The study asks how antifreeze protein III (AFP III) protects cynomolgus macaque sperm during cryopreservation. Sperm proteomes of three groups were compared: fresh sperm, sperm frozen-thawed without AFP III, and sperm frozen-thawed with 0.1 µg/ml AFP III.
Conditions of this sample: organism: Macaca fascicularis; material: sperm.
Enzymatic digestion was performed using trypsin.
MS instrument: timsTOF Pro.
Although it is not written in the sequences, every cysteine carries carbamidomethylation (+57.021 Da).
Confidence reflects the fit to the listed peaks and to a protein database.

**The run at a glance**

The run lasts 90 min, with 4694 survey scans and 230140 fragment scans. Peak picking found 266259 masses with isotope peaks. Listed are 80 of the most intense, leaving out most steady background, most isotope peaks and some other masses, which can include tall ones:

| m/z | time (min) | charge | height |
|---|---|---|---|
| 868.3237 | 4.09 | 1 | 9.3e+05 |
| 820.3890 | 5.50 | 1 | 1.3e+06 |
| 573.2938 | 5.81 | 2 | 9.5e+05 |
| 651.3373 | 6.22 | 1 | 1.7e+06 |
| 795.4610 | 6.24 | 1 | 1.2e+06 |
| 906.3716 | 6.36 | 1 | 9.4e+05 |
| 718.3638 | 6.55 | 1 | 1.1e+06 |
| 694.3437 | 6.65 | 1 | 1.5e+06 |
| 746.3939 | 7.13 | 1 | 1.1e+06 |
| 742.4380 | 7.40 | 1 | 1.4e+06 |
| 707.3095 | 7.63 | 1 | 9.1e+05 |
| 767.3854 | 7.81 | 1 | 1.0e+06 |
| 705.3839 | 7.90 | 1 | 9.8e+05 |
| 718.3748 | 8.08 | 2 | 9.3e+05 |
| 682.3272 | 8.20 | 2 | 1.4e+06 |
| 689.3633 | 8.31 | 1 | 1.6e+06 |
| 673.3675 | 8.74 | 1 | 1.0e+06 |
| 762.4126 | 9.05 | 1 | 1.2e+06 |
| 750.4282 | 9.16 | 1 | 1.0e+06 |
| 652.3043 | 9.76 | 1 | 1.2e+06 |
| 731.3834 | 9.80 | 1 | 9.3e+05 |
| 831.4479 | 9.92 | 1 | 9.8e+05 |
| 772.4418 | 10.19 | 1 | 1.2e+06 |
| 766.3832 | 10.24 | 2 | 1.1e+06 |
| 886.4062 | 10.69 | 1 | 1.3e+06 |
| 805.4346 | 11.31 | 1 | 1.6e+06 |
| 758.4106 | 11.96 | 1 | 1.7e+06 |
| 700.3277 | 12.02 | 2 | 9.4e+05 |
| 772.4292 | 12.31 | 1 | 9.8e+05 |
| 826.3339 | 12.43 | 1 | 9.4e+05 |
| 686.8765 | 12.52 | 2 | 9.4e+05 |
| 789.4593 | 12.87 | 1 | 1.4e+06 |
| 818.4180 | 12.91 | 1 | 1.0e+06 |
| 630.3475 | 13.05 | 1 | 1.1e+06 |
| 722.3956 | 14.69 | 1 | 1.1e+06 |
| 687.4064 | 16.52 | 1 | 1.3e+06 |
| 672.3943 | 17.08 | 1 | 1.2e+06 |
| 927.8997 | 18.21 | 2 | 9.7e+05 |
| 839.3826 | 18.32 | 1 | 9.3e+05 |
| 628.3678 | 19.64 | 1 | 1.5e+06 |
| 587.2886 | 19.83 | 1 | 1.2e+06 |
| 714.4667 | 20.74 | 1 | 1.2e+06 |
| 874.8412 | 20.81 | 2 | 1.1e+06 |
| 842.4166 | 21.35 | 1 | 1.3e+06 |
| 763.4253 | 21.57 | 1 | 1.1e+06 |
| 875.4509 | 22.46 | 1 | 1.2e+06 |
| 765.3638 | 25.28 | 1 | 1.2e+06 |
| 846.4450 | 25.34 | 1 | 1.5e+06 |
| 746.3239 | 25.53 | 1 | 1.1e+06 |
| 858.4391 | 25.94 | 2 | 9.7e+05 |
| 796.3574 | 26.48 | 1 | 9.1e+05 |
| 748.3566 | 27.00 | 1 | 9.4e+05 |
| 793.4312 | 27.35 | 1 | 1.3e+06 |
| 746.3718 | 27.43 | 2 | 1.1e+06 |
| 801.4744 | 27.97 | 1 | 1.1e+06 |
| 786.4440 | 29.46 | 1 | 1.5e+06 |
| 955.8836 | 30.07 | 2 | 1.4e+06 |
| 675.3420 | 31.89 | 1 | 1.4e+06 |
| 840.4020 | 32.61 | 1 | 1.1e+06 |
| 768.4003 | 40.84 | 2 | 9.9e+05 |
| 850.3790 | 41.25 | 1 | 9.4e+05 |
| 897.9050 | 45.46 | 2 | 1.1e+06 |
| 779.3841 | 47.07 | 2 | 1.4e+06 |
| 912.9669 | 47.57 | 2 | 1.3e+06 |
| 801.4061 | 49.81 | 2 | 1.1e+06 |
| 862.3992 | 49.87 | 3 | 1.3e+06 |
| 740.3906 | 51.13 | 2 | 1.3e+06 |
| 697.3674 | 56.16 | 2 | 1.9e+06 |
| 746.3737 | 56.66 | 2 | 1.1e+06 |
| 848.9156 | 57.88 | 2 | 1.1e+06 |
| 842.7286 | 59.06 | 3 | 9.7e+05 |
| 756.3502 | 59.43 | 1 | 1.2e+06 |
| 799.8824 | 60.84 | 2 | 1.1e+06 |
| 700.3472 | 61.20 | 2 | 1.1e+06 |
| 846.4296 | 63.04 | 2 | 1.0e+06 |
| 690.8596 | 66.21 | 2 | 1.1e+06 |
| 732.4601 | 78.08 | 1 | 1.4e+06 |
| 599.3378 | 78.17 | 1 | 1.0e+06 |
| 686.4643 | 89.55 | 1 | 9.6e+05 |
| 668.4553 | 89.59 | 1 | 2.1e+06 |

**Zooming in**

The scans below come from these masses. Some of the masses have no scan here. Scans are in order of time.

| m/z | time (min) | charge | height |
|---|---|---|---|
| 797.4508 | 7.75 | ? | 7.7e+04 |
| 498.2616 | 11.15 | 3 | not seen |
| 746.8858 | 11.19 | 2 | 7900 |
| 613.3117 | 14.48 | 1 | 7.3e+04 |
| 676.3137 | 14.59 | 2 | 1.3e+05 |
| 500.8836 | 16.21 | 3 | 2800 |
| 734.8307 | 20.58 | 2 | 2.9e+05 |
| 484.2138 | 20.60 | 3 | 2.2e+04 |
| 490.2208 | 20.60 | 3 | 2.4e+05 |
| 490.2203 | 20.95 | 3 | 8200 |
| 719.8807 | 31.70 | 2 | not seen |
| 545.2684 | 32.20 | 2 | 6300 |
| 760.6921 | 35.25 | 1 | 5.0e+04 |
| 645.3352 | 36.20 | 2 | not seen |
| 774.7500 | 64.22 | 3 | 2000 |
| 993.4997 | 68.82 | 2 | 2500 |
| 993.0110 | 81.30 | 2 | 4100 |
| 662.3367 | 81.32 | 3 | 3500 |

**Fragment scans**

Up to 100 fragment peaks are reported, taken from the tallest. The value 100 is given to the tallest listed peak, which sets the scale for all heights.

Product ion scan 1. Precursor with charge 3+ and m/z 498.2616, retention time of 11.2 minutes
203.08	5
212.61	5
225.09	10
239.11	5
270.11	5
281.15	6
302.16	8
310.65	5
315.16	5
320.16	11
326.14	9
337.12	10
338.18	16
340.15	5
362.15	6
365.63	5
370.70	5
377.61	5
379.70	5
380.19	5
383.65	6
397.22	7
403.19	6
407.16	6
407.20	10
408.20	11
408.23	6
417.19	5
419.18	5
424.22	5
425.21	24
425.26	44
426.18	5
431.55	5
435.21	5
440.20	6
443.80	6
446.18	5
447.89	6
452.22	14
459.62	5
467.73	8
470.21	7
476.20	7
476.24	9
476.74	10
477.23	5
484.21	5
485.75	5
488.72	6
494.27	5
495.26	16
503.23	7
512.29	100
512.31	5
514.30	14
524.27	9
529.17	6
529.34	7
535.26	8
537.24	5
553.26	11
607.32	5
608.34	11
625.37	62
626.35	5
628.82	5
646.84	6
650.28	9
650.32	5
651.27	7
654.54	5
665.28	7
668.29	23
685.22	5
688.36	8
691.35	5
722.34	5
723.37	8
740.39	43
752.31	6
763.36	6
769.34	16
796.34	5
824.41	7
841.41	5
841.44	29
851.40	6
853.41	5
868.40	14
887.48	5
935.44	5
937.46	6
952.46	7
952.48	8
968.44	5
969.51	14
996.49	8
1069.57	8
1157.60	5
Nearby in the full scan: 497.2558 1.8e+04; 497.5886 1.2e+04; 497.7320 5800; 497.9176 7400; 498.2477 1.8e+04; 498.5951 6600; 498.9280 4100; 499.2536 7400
Ions assigned: y3 +HLR = 425.26, y4 +S = 512.29, y5 +L = 625.37, y6 +D = 740.39, y6++ = 370.70, y7 +T = 841.44, y8 +Q = 969.51, y11++ +HSV = 646.84, b3 +VTH = 338.18, b4 +S = 425.21, b5 +V = 524.27, b8 +QTD = 868.40, y3-NH3 = 408.23, y4-H2O = 494.27, y4-NH3 = 495.26, y5-NH3 = 608.34, y6-NH3 = 723.37, y7-NH3 = 824.41, y8-NH3 = 952.48, y8-NH3++ = 476.74, y12-H2O++ = 688.36, b3-H2O = 320.16, b4-H2O = 407.20, a4 = 397.22, int THS = 326.14, int TDLS = 417.19, int HSVQ = 452.22
Top hit: VTHSVQTDLSHLR - secure, 99%

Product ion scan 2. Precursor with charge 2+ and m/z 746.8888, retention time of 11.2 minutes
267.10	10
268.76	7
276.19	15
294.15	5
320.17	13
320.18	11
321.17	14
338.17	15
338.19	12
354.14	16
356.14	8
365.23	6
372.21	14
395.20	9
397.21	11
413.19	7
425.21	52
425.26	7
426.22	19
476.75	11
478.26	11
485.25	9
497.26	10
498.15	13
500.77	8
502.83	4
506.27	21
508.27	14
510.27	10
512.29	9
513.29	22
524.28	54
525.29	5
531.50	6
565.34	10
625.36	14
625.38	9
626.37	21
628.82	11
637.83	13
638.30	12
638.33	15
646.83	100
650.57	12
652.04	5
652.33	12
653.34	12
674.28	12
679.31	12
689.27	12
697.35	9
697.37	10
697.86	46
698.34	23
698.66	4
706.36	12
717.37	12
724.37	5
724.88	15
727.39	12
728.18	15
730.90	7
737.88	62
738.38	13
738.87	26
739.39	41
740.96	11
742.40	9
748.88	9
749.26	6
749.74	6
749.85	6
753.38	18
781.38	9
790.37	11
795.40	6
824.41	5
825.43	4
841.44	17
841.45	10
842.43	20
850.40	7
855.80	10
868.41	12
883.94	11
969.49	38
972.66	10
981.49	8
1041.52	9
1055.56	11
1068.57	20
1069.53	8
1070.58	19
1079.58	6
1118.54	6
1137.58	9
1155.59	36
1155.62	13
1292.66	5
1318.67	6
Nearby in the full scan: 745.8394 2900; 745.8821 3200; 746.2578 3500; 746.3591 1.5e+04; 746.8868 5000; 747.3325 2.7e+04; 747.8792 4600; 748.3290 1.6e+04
The same neutral mass as scan 1, in a different charge state and at about the same time. The peaks in common include scan 1's b5, b8, y3, y4, y5, y7, y8 and y11++.
Ions assigned: y3 +HLR = 425.26, y4 +S = 512.29, y5 +L = 625.38, y7 +TD = 841.45, y8 +Q = 969.49, y8++ = 485.25, y9 +V = 1068.57, y10 +S = 1155.62, y11 +H = 1292.66, y11++ = 646.83, y12++ +T = 697.37, b3 +VTH = 338.19, b4 +S = 425.21, b5 +V = 524.28, b6 +Q = 652.33, b7 +T = 753.38, b8 +D = 868.41, b9 +L = 981.49, b12 +SHL = 1318.67, y7-NH3 = 824.41, y8-NH3++ = 476.75, y10-H2O = 1137.58, y11-H2O++ = 637.83, y11-NH3++ = 638.33, b3-H2O = 320.18, b5-H2O = 506.27, b8-H2O = 850.40, a4 = 397.21, parent-H2O++ = 737.88, parent-NH3++ = 738.38
Top hit: VTHSVQTDLSHLR - secure, 99%

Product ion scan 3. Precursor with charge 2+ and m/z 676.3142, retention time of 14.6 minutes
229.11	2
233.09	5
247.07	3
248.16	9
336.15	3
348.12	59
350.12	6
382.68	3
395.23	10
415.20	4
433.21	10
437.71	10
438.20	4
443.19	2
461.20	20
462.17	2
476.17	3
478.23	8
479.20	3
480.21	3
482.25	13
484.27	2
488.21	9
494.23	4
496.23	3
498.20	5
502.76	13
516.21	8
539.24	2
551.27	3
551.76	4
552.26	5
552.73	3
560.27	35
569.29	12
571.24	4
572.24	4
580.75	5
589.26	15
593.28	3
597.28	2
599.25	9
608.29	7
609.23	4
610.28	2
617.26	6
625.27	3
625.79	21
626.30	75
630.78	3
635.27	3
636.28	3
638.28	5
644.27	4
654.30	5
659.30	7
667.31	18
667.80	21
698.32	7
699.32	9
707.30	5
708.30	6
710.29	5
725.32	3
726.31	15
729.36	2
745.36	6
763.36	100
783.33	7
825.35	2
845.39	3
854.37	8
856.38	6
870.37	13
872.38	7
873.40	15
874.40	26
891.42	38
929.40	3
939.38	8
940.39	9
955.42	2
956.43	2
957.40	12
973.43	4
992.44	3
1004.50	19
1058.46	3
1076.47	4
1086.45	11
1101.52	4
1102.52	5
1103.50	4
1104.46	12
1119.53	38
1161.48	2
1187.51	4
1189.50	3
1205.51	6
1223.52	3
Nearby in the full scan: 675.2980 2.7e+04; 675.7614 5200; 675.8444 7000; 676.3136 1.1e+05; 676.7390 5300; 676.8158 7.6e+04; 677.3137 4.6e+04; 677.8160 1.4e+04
Ions assigned: y2 +TK = 248.16, y3 +F = 395.23, y4 +S = 482.25, y5 +S = 569.29, y6 +G = 626.30, y7 +H = 763.36, y8 +Q = 891.42, y9 +L = 1004.50, y9++ = 502.76, y10 +D = 1119.53, y10++ = 560.27, y11++ +M = 625.79, b2 +TM = 233.09, b3 +D = 348.12, b4 +L = 461.20, b5 +Q = 589.26, b6 +H = 726.31, b7 +G = 783.33, b8 +S = 870.37, b9 +S = 957.40, b9++ = 479.20, b10 +F = 1104.46, b11 +T = 1205.51, y5-H2O = 551.27, y5-NH3 = 552.26, y6-H2O = 608.29, y7-H2O = 745.36, y8-NH3 = 874.40, y10-H2O = 1101.52, y10-NH3++ = 551.76, b4-H2O = 443.19, b5-H2O = 571.24, b6-H2O = 708.30, b9-H2O = 939.38, b10-H2O = 1086.45, b11-H2O = 1187.51, a4 = 433.21, a6 = 698.32, a9 = 929.40, a10 = 1076.47, parent-H2O++ = 667.31, parent-NH3++ = 667.80, int SFT = 336.15, int MDLQ = 488.21, b9-H2O 13C = 940.39, y10-H2O 13C = 1102.52
Top hit: TMDLQHGSSFTK - secure, 99%

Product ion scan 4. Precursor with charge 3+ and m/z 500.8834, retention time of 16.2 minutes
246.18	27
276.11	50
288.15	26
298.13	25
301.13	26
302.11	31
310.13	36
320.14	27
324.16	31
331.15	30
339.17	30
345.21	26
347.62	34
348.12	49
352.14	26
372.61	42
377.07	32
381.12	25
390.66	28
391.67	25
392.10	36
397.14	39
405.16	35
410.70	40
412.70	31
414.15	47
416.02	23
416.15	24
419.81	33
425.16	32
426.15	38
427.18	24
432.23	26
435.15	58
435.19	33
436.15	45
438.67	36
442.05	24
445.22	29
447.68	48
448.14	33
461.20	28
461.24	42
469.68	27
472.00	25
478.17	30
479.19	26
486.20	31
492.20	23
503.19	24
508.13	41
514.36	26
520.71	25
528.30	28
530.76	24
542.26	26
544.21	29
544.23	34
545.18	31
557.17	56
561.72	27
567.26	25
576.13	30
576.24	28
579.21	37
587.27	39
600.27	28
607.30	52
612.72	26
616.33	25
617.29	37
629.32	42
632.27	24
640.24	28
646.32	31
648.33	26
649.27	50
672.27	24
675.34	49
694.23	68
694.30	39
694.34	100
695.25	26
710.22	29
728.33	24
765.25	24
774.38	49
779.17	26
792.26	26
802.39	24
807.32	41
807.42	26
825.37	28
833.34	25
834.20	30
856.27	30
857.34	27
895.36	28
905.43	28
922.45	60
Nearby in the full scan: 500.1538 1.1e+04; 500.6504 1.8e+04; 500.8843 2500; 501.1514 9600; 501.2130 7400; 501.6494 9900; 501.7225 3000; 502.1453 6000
Ions assigned: no ion series assigned
Top hit: none found

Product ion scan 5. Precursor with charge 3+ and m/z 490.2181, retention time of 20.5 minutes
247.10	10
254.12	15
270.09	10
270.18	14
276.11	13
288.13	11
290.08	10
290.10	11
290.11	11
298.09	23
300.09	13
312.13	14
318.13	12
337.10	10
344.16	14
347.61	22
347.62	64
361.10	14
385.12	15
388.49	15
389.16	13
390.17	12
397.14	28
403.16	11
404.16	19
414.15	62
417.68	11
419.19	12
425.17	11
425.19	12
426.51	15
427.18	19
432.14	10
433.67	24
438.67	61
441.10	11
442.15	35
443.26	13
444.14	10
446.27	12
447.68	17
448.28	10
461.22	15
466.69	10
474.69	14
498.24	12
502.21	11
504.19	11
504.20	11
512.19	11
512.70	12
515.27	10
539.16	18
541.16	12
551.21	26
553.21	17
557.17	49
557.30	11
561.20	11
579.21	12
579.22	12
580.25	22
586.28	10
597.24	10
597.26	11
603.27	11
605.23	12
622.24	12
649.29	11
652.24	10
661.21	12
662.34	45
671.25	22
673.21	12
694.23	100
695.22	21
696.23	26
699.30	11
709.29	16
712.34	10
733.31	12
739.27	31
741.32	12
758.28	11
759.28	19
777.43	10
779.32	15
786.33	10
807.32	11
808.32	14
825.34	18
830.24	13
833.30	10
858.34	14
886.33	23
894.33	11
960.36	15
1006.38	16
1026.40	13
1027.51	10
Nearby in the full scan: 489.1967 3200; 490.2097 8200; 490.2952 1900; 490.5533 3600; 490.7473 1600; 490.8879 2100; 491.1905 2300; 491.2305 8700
Ions assigned: y3 +WLK = 446.27, y5 +SE = 662.34, y8 +HDL = 1027.51, y10++ +SG = 586.28, b2 +HC = 298.09, b3 +S = 385.12, b4 +G = 442.15, b5 +H = 579.21, b5++ = 290.11, b6 +D = 694.23, b6++ = 347.62, b7 +L = 807.32, b7++ = 404.16, b8 +S = 894.33, b8++ = 447.68, b9++ +E = 512.19, b10++ +W = 605.23, y4-H2O = 557.30, b5-H2O = 561.20, b8-H2O++ = 438.67, a4 = 414.15, a5 = 551.21, a7 = 779.32, int SGHD = 397.14, int SEW = 403.16
Top hit: HCSGHDLSEWLK - secure, 98%

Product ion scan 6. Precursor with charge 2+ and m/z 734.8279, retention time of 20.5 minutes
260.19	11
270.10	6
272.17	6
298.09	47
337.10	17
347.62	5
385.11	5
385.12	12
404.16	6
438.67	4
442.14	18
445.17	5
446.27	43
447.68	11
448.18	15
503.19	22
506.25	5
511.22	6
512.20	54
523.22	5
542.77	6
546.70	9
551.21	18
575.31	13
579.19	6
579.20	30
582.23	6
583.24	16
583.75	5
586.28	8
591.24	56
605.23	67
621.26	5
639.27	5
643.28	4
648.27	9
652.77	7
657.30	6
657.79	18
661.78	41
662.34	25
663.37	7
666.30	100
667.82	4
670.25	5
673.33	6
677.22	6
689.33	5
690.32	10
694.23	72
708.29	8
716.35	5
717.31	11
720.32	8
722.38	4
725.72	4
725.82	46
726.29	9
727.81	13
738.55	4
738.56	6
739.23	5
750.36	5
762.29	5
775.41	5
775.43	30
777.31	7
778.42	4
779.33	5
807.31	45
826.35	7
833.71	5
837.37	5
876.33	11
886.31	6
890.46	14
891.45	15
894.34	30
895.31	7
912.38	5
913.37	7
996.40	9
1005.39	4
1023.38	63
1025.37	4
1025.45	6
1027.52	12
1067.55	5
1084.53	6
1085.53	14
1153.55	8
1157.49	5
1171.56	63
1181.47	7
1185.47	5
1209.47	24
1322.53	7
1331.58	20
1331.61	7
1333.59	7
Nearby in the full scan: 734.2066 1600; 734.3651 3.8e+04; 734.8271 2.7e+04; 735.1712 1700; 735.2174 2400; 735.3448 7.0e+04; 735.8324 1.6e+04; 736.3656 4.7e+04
The same neutral mass as scan 5, in a different charge state and at about the same time. Shared peaks include scan 5's b8, b8++, b9++, b10++, y3, y5, y8 and y10++.
Ions assigned: y2 +LK = 260.19, y3 +W = 446.27, y4 +E = 575.31, y5 +S = 662.34, y6 +L = 775.43, y7 +D = 890.46, y8 +H = 1027.52, y9 +G = 1084.53, y9++ = 542.77, y10 +S = 1171.56, y10++ = 586.28, y11 +C = 1331.58, y11++ = 666.30, b2 +HC = 298.09, b3 +S = 385.12, b4 +G = 442.14, b5 +H = 579.20, b6 +D = 694.23, b6++ = 347.62, b7 +L = 807.31, b7++ = 404.16, b8 +S = 894.34, b8++ = 447.68, b9 +E = 1023.38, b9++ = 512.20, b10 +W = 1209.47, b10++ = 605.23, b11 +L = 1322.53, b11++ = 661.78, y10-H2O = 1153.55, y11-H2O++ = 657.30, y11-NH3++ = 657.79, b8-H2O = 876.33, b8-H2O++ = 438.67, b9-H2O++ = 503.19, b11-H2O++ = 652.77, a2 = 270.10, a5 = 551.21, a10 = 1181.47, parent-H2O++ = 725.82
Top hit: HCSGHDLSEWLK - secure, 99%

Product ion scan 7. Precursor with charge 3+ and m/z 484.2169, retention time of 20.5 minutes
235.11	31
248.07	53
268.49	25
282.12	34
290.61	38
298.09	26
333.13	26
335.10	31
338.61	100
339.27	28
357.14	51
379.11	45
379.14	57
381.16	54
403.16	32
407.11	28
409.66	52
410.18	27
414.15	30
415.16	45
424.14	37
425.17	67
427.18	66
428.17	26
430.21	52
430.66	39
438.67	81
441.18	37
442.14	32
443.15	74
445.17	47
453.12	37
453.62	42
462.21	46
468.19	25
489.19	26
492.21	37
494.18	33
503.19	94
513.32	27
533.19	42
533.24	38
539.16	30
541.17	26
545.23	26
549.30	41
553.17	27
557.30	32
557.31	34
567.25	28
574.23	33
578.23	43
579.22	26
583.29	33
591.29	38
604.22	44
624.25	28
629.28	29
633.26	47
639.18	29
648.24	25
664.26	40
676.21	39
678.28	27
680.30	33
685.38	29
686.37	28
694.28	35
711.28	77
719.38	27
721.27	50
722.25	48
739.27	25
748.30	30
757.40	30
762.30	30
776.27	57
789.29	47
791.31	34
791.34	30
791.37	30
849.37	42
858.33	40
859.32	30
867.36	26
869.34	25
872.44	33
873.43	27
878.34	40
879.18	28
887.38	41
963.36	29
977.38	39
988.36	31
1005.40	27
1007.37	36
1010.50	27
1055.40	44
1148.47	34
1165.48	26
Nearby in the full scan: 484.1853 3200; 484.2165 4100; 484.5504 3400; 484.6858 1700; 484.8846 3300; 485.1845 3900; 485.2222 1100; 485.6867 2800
Ions assigned: no ion series assigned
Top hit: no reliable match

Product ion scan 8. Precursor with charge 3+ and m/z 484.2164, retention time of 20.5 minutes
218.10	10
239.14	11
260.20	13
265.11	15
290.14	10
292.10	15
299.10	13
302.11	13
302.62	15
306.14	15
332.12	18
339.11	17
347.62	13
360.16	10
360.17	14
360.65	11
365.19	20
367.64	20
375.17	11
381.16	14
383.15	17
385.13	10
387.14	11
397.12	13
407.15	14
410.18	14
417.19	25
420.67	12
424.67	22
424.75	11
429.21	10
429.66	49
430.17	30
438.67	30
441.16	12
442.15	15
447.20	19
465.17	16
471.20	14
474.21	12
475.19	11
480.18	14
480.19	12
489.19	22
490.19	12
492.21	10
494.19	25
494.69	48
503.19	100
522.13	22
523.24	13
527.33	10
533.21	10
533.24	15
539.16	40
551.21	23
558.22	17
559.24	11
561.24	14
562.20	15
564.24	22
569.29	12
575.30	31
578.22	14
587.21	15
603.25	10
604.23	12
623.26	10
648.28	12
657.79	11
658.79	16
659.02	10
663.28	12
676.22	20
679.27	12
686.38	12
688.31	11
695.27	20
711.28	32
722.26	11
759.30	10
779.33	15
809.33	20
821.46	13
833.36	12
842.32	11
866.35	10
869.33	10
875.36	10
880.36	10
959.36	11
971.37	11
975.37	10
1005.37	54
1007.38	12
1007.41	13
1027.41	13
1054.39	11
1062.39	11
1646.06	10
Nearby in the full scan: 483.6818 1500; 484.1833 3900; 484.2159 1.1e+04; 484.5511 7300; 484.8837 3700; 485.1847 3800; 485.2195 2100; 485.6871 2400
Ions assigned: y2 +LK = 260.20, b3 +HCS = 385.13, b4 +G = 442.15, b6++ +HD = 347.62, b8++ +LS(-18.01) = 438.67, b9 +E = 1005.37, b9++ = 503.19, b6-H2O = 676.22, b8-H2O++ = 429.66, b9-H2O++ = 494.19
Top hit: HCSGHDLS(-18.01)EWLK - uncertain, 40%; else HCSGHD(-18.01)LSEWLK - outside chance, 20%; else HCSGHDLSE(-18.01)WLK - outside chance, 15%
Same sequence; the site is what is uncertain.

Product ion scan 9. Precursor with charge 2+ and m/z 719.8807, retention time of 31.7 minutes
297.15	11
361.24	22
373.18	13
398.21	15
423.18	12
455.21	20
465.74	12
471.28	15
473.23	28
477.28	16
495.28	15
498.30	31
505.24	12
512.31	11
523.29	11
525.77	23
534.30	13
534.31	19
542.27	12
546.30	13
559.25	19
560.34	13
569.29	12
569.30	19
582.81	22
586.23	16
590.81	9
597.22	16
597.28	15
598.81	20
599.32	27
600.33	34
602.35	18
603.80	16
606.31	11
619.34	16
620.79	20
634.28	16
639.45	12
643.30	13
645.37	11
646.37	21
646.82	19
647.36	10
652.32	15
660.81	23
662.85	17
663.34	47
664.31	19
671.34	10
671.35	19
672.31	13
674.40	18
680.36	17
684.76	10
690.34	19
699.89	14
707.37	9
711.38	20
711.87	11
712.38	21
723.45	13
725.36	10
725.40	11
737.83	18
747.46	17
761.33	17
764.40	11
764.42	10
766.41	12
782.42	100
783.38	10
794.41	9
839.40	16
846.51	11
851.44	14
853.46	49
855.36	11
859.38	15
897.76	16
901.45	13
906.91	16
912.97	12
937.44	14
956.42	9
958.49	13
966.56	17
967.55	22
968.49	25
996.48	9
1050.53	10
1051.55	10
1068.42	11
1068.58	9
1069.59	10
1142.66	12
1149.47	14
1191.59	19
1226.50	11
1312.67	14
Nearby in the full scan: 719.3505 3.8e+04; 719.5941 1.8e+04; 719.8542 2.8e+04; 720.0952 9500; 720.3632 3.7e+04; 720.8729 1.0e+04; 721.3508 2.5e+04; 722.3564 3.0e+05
Ions assigned: y3 +LTK = 361.24, y4 +H = 498.30, y5 +F = 645.37, y6 +H = 782.42, y7 +A = 853.46, y8 +L = 966.56, y9++ +T = 534.30, y10++ +E = 598.81, y11++ +E = 663.34, b4 = 473.23, b7 +LAH = 794.41, b10 +FHL = 1191.59, b11++ +T = 646.82, y6-H2O = 764.42, b4-H2O = 455.21, parent-NH3++ = 711.38, int FHL = 398.21
Top hit: IEETLAHFHLTK - secure, 99%

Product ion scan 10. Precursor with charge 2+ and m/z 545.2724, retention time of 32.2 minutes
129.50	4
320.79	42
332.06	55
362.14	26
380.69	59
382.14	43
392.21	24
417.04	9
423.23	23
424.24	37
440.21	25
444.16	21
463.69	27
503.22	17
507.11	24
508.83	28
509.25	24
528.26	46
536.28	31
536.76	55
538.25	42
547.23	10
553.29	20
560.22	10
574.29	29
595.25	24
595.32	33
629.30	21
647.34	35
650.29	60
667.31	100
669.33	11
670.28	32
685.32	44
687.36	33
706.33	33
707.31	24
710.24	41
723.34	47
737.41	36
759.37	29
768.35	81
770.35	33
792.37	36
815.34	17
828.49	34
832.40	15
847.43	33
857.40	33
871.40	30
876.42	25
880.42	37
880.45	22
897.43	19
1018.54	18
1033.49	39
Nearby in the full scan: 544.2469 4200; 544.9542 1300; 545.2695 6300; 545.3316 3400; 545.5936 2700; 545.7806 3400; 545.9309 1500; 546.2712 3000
Ions assigned: y3 +TFR = 423.23, y4 +D = 538.25, y5 +F = 685.32, y6 +F = 832.40, b5 = 667.31, b6 +T = 768.35, b5-NH3 = 650.29, b7-H2O = 897.43, parent-H2O++ = 536.28, parent-NH3++ = 536.76
Top hit: RTFFDTFR - probable, 95%

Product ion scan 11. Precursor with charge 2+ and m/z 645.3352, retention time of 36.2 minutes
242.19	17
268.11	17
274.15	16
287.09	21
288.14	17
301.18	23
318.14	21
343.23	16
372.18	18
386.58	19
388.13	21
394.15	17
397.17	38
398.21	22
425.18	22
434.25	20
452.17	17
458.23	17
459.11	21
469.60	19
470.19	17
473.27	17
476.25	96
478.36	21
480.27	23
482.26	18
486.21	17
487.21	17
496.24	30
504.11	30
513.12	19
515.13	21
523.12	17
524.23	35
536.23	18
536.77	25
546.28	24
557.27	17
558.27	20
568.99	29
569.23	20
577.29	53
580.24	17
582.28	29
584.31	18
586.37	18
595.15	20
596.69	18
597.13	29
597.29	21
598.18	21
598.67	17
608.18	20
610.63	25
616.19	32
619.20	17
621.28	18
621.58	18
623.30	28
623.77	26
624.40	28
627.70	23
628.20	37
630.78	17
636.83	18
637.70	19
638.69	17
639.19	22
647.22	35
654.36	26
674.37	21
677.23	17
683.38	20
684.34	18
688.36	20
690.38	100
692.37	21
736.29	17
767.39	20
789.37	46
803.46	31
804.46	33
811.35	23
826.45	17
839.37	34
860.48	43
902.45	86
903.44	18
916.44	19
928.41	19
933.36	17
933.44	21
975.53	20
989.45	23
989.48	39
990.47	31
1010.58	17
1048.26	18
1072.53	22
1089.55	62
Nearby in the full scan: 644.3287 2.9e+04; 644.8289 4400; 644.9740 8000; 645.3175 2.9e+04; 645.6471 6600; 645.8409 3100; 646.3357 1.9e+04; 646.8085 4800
Ions assigned: y4 = 476.25, y5 +T = 577.29, y6 +L = 690.38, y7 +L = 803.46, y8 +G = 860.48, y10 +DN = 1089.55, b5 = 487.21, y10-NH3 = 1072.53, y10-NH3++ = 536.77, b5-NH3 = 470.19, b6-H2O = 582.28
Top hit: SIDNGLLTPTMK - secure, 99%

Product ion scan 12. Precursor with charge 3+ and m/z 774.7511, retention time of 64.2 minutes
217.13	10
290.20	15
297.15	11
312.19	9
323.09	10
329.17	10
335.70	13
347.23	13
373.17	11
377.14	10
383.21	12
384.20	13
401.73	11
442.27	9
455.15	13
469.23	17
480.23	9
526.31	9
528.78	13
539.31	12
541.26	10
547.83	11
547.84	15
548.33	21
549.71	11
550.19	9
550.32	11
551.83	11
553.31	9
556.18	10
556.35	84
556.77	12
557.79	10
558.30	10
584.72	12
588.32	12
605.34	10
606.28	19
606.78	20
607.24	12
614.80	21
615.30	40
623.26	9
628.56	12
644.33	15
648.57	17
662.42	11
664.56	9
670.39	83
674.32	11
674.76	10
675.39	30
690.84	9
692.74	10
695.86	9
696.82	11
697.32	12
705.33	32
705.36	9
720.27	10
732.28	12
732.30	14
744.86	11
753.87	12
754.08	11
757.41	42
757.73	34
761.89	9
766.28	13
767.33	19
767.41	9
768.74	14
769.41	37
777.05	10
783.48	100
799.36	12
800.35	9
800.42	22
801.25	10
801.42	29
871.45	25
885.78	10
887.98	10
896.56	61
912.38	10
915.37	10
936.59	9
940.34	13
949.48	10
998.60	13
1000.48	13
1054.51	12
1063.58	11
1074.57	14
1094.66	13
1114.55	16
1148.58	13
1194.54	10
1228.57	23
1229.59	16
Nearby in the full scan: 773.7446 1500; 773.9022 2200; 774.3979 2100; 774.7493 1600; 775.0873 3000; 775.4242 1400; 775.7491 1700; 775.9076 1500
Ions assigned: y4 = 556.35, y5 +N = 670.39, y5++ = 335.70, y6 +L = 783.48, y7 +L = 896.56, y9 +PT = 1094.66, y9++ = 547.84, b6 = 644.33, b7 +I = 757.41, b8 +N = 871.45, b9 +E = 1000.48, b10 +N = 1114.55, b11 +N = 1228.57, b19++ = 1074.57, y3-NH3 = 442.27, y15-H2O++ = 887.98, a2 = 217.13, parent-H2O+++ = 768.74
Top hit: FPALTNINENNPTLLNPIK(+43.01)R - probable, 90%

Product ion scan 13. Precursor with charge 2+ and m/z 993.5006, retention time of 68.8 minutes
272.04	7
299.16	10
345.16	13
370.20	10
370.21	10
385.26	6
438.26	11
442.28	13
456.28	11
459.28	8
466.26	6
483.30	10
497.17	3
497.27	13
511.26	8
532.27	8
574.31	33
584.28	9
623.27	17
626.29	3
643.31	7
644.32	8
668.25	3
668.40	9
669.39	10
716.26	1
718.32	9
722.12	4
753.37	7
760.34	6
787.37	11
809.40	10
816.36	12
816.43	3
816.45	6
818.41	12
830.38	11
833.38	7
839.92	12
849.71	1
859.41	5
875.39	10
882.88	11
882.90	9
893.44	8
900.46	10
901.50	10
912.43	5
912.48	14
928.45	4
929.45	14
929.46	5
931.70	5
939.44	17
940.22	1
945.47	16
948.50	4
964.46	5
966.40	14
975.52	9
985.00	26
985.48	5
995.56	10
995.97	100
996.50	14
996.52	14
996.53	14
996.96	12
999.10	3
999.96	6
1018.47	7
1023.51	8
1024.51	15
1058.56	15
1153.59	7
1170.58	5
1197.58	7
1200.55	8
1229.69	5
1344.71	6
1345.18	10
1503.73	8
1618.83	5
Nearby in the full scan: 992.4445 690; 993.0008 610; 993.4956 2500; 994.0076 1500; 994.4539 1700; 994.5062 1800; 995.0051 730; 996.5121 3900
Ions assigned: y5 = 574.31, y7 +EL = 816.45, y9 +IE = 1058.56, y13 = 1503.73, b4 = 370.21, b5 +L = 483.30, b9 = 928.45, b11 +IE = 1170.58, b5-NH3 = 466.26, b6-NH3 = 626.29, b10-H2O = 1023.51, b10-NH3 = 1024.51, a9 = 900.46, parent-NH3++ = 985.00
Top hit: ALNALCDGLIEELN(+0.98)QALK - outside chance, 20%; else ALNALCDGLIEELNQ(+0.98)ALK - outside chance, 5%
Same sequence; the site is what is uncertain.

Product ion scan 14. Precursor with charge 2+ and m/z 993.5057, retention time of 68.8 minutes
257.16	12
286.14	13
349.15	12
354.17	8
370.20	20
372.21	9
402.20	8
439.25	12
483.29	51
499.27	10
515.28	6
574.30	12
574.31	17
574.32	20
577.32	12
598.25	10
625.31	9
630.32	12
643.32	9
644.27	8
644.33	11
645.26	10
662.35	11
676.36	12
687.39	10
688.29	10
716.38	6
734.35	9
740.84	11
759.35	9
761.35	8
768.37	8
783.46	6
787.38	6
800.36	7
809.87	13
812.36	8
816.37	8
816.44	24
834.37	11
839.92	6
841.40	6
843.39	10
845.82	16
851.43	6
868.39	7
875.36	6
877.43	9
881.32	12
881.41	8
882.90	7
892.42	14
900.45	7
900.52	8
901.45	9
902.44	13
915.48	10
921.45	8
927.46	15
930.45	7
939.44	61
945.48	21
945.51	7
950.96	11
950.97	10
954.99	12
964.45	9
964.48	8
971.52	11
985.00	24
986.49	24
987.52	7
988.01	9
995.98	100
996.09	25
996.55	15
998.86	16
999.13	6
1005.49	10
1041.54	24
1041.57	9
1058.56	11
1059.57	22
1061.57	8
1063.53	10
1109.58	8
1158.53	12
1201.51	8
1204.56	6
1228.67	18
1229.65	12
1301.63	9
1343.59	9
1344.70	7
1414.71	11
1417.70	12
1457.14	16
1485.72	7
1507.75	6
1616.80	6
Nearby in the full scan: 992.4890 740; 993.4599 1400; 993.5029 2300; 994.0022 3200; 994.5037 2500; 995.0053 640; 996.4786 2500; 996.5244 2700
Ions assigned: y5 = 574.32, y6 +L = 687.39, y7 +E = 816.44, y8 +E = 945.48, y9 +I = 1058.56, y11 +GL = 1228.67, y14 +LCD = 1616.80, y16++ +NA = 901.45, b4 = 370.20, b5 +L = 483.29, b6 +C = 643.32, b10 = 1041.54, y8-H2O = 927.46, y10-H2O++ = 577.32, y13-H2O = 1485.72, y16-H2O++ = 892.42, b6-H2O = 625.31, parent-NH3++ = 985.00, int DGL = 286.14
Top hit: ALNALCDGLIEELN(+0.98)QALK - uncertain, 55%; else ALNALCDGLIEELNQ(+0.98)ALK - outside chance, 35%
Same sequence; the site is what is uncertain.

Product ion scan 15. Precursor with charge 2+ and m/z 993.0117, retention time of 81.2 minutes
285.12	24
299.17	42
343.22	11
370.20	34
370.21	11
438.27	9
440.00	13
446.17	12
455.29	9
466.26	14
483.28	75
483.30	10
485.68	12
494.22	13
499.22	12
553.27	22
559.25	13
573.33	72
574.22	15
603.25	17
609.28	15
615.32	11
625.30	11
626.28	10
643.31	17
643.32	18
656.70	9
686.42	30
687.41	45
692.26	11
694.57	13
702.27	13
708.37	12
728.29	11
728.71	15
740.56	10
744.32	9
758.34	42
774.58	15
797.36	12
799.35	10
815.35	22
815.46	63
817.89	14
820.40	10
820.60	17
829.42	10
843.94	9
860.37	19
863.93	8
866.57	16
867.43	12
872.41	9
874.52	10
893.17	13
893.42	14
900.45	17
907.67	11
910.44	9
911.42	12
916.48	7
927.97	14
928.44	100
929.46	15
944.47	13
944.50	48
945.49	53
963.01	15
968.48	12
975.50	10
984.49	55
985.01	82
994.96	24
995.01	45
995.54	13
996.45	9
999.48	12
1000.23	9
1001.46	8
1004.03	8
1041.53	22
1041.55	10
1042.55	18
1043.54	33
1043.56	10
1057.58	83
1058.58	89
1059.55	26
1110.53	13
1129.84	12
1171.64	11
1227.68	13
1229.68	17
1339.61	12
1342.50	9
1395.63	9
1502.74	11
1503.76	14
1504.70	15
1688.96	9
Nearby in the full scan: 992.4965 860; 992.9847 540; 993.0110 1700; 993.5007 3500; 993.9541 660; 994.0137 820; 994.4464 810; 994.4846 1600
Ions assigned: y5 = 573.33, y6 +L = 686.42, y7 +E = 815.46, y8 +E = 944.50, y9 +I = 1057.58, y11 +GL = 1227.68, y13 +CD = 1502.74, y15++ +AL = 843.94, b3 +ALN = 299.17, b4 +A = 370.21, b5 +L = 483.30, b6 +C = 643.32, b7 +D = 758.34, b9 +GL = 928.44, b10 +I = 1041.55, b5-NH3 = 466.26, b6-H2O = 625.30, b6-NH3 = 626.28, b8-H2O = 797.36, b9-H2O = 910.44, b9-NH3 = 911.42, a5 = 455.29, a6 = 615.32, a9 = 900.45, parent-NH3++ = 984.49, y9 13C = 1058.58, y13 13C = 1503.76
Top hit: ALNALCDGLIEELNQALK - secure, 99%

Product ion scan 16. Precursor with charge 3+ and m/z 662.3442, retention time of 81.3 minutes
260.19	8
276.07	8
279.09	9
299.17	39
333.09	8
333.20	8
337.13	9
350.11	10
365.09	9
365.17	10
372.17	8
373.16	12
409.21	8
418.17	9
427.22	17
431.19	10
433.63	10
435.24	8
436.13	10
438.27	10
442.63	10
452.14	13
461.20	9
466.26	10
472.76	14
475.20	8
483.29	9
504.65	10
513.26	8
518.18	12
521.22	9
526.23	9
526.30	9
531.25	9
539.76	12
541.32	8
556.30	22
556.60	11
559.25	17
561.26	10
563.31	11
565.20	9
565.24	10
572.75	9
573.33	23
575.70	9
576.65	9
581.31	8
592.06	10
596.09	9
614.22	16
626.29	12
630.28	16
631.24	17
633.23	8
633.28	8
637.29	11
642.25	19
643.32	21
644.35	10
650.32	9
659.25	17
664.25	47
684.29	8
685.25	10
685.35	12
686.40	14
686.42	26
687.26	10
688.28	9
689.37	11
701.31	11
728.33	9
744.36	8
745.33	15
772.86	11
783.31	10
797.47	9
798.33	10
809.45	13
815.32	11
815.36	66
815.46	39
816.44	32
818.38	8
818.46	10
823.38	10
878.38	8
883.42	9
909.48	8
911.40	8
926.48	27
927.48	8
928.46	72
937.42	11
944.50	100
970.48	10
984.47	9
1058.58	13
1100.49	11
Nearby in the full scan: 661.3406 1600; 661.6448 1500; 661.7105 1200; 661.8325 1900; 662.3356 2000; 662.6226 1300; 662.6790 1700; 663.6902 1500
The same neutral mass as scan 15, at another charge and at about the same time. Recurring here: scan 15's b3, b6, b9, y5, y6, y7 and y8.
Ions assigned: y2 +LK = 260.19, y5 +NQA = 573.33, y6 +L = 686.42, y7 +E = 815.46, y8 +E = 944.50, y8++ = 472.76, b3 +ALN = 299.17, b5 +AL = 483.29, b6 +C = 643.32, b8 +DG = 815.36, b9 +L = 928.46, y5-NH3 = 556.30, y8-H2O = 926.48, y8-NH3 = 927.48, b5-NH3 = 466.26, b6-NH3 = 626.29, b8-NH3 = 798.33, int IEE = 372.17
Top hit: ALNALCDGLIEELNQALK - secure, 99%

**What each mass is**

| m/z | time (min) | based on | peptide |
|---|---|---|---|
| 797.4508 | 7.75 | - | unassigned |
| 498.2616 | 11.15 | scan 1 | VTHSVQTDLSHLR |
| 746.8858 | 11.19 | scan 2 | VTHSVQTDLSHLR |
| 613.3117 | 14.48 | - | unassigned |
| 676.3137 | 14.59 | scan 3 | TMDLQHGSSFTK |
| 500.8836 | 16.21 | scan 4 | unassigned |
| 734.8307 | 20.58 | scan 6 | HCSGHDLSEWLK |
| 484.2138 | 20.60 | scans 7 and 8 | HCSGHDLS(-18.01)EWLK (only a guess) |
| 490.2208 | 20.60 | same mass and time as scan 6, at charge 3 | HCSGHDLSEWLK |
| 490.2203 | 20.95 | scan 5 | HCSGHDLSEWLK |
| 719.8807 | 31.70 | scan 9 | IEETLAHFHLTK |
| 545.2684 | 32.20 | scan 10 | RTFFDTFR |
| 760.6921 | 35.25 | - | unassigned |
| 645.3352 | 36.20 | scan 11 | SIDNGLLTPTMK |
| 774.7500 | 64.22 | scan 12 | FPALTNINENNPTLLNPIK(+43.01)R |
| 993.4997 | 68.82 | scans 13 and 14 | ALNALCDGLIEELN(+0.98)QALK (site uncertain) |
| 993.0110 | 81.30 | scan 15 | ALNALCDGLIEELNQALK |
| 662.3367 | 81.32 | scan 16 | ALNALCDGLIEELNQALK |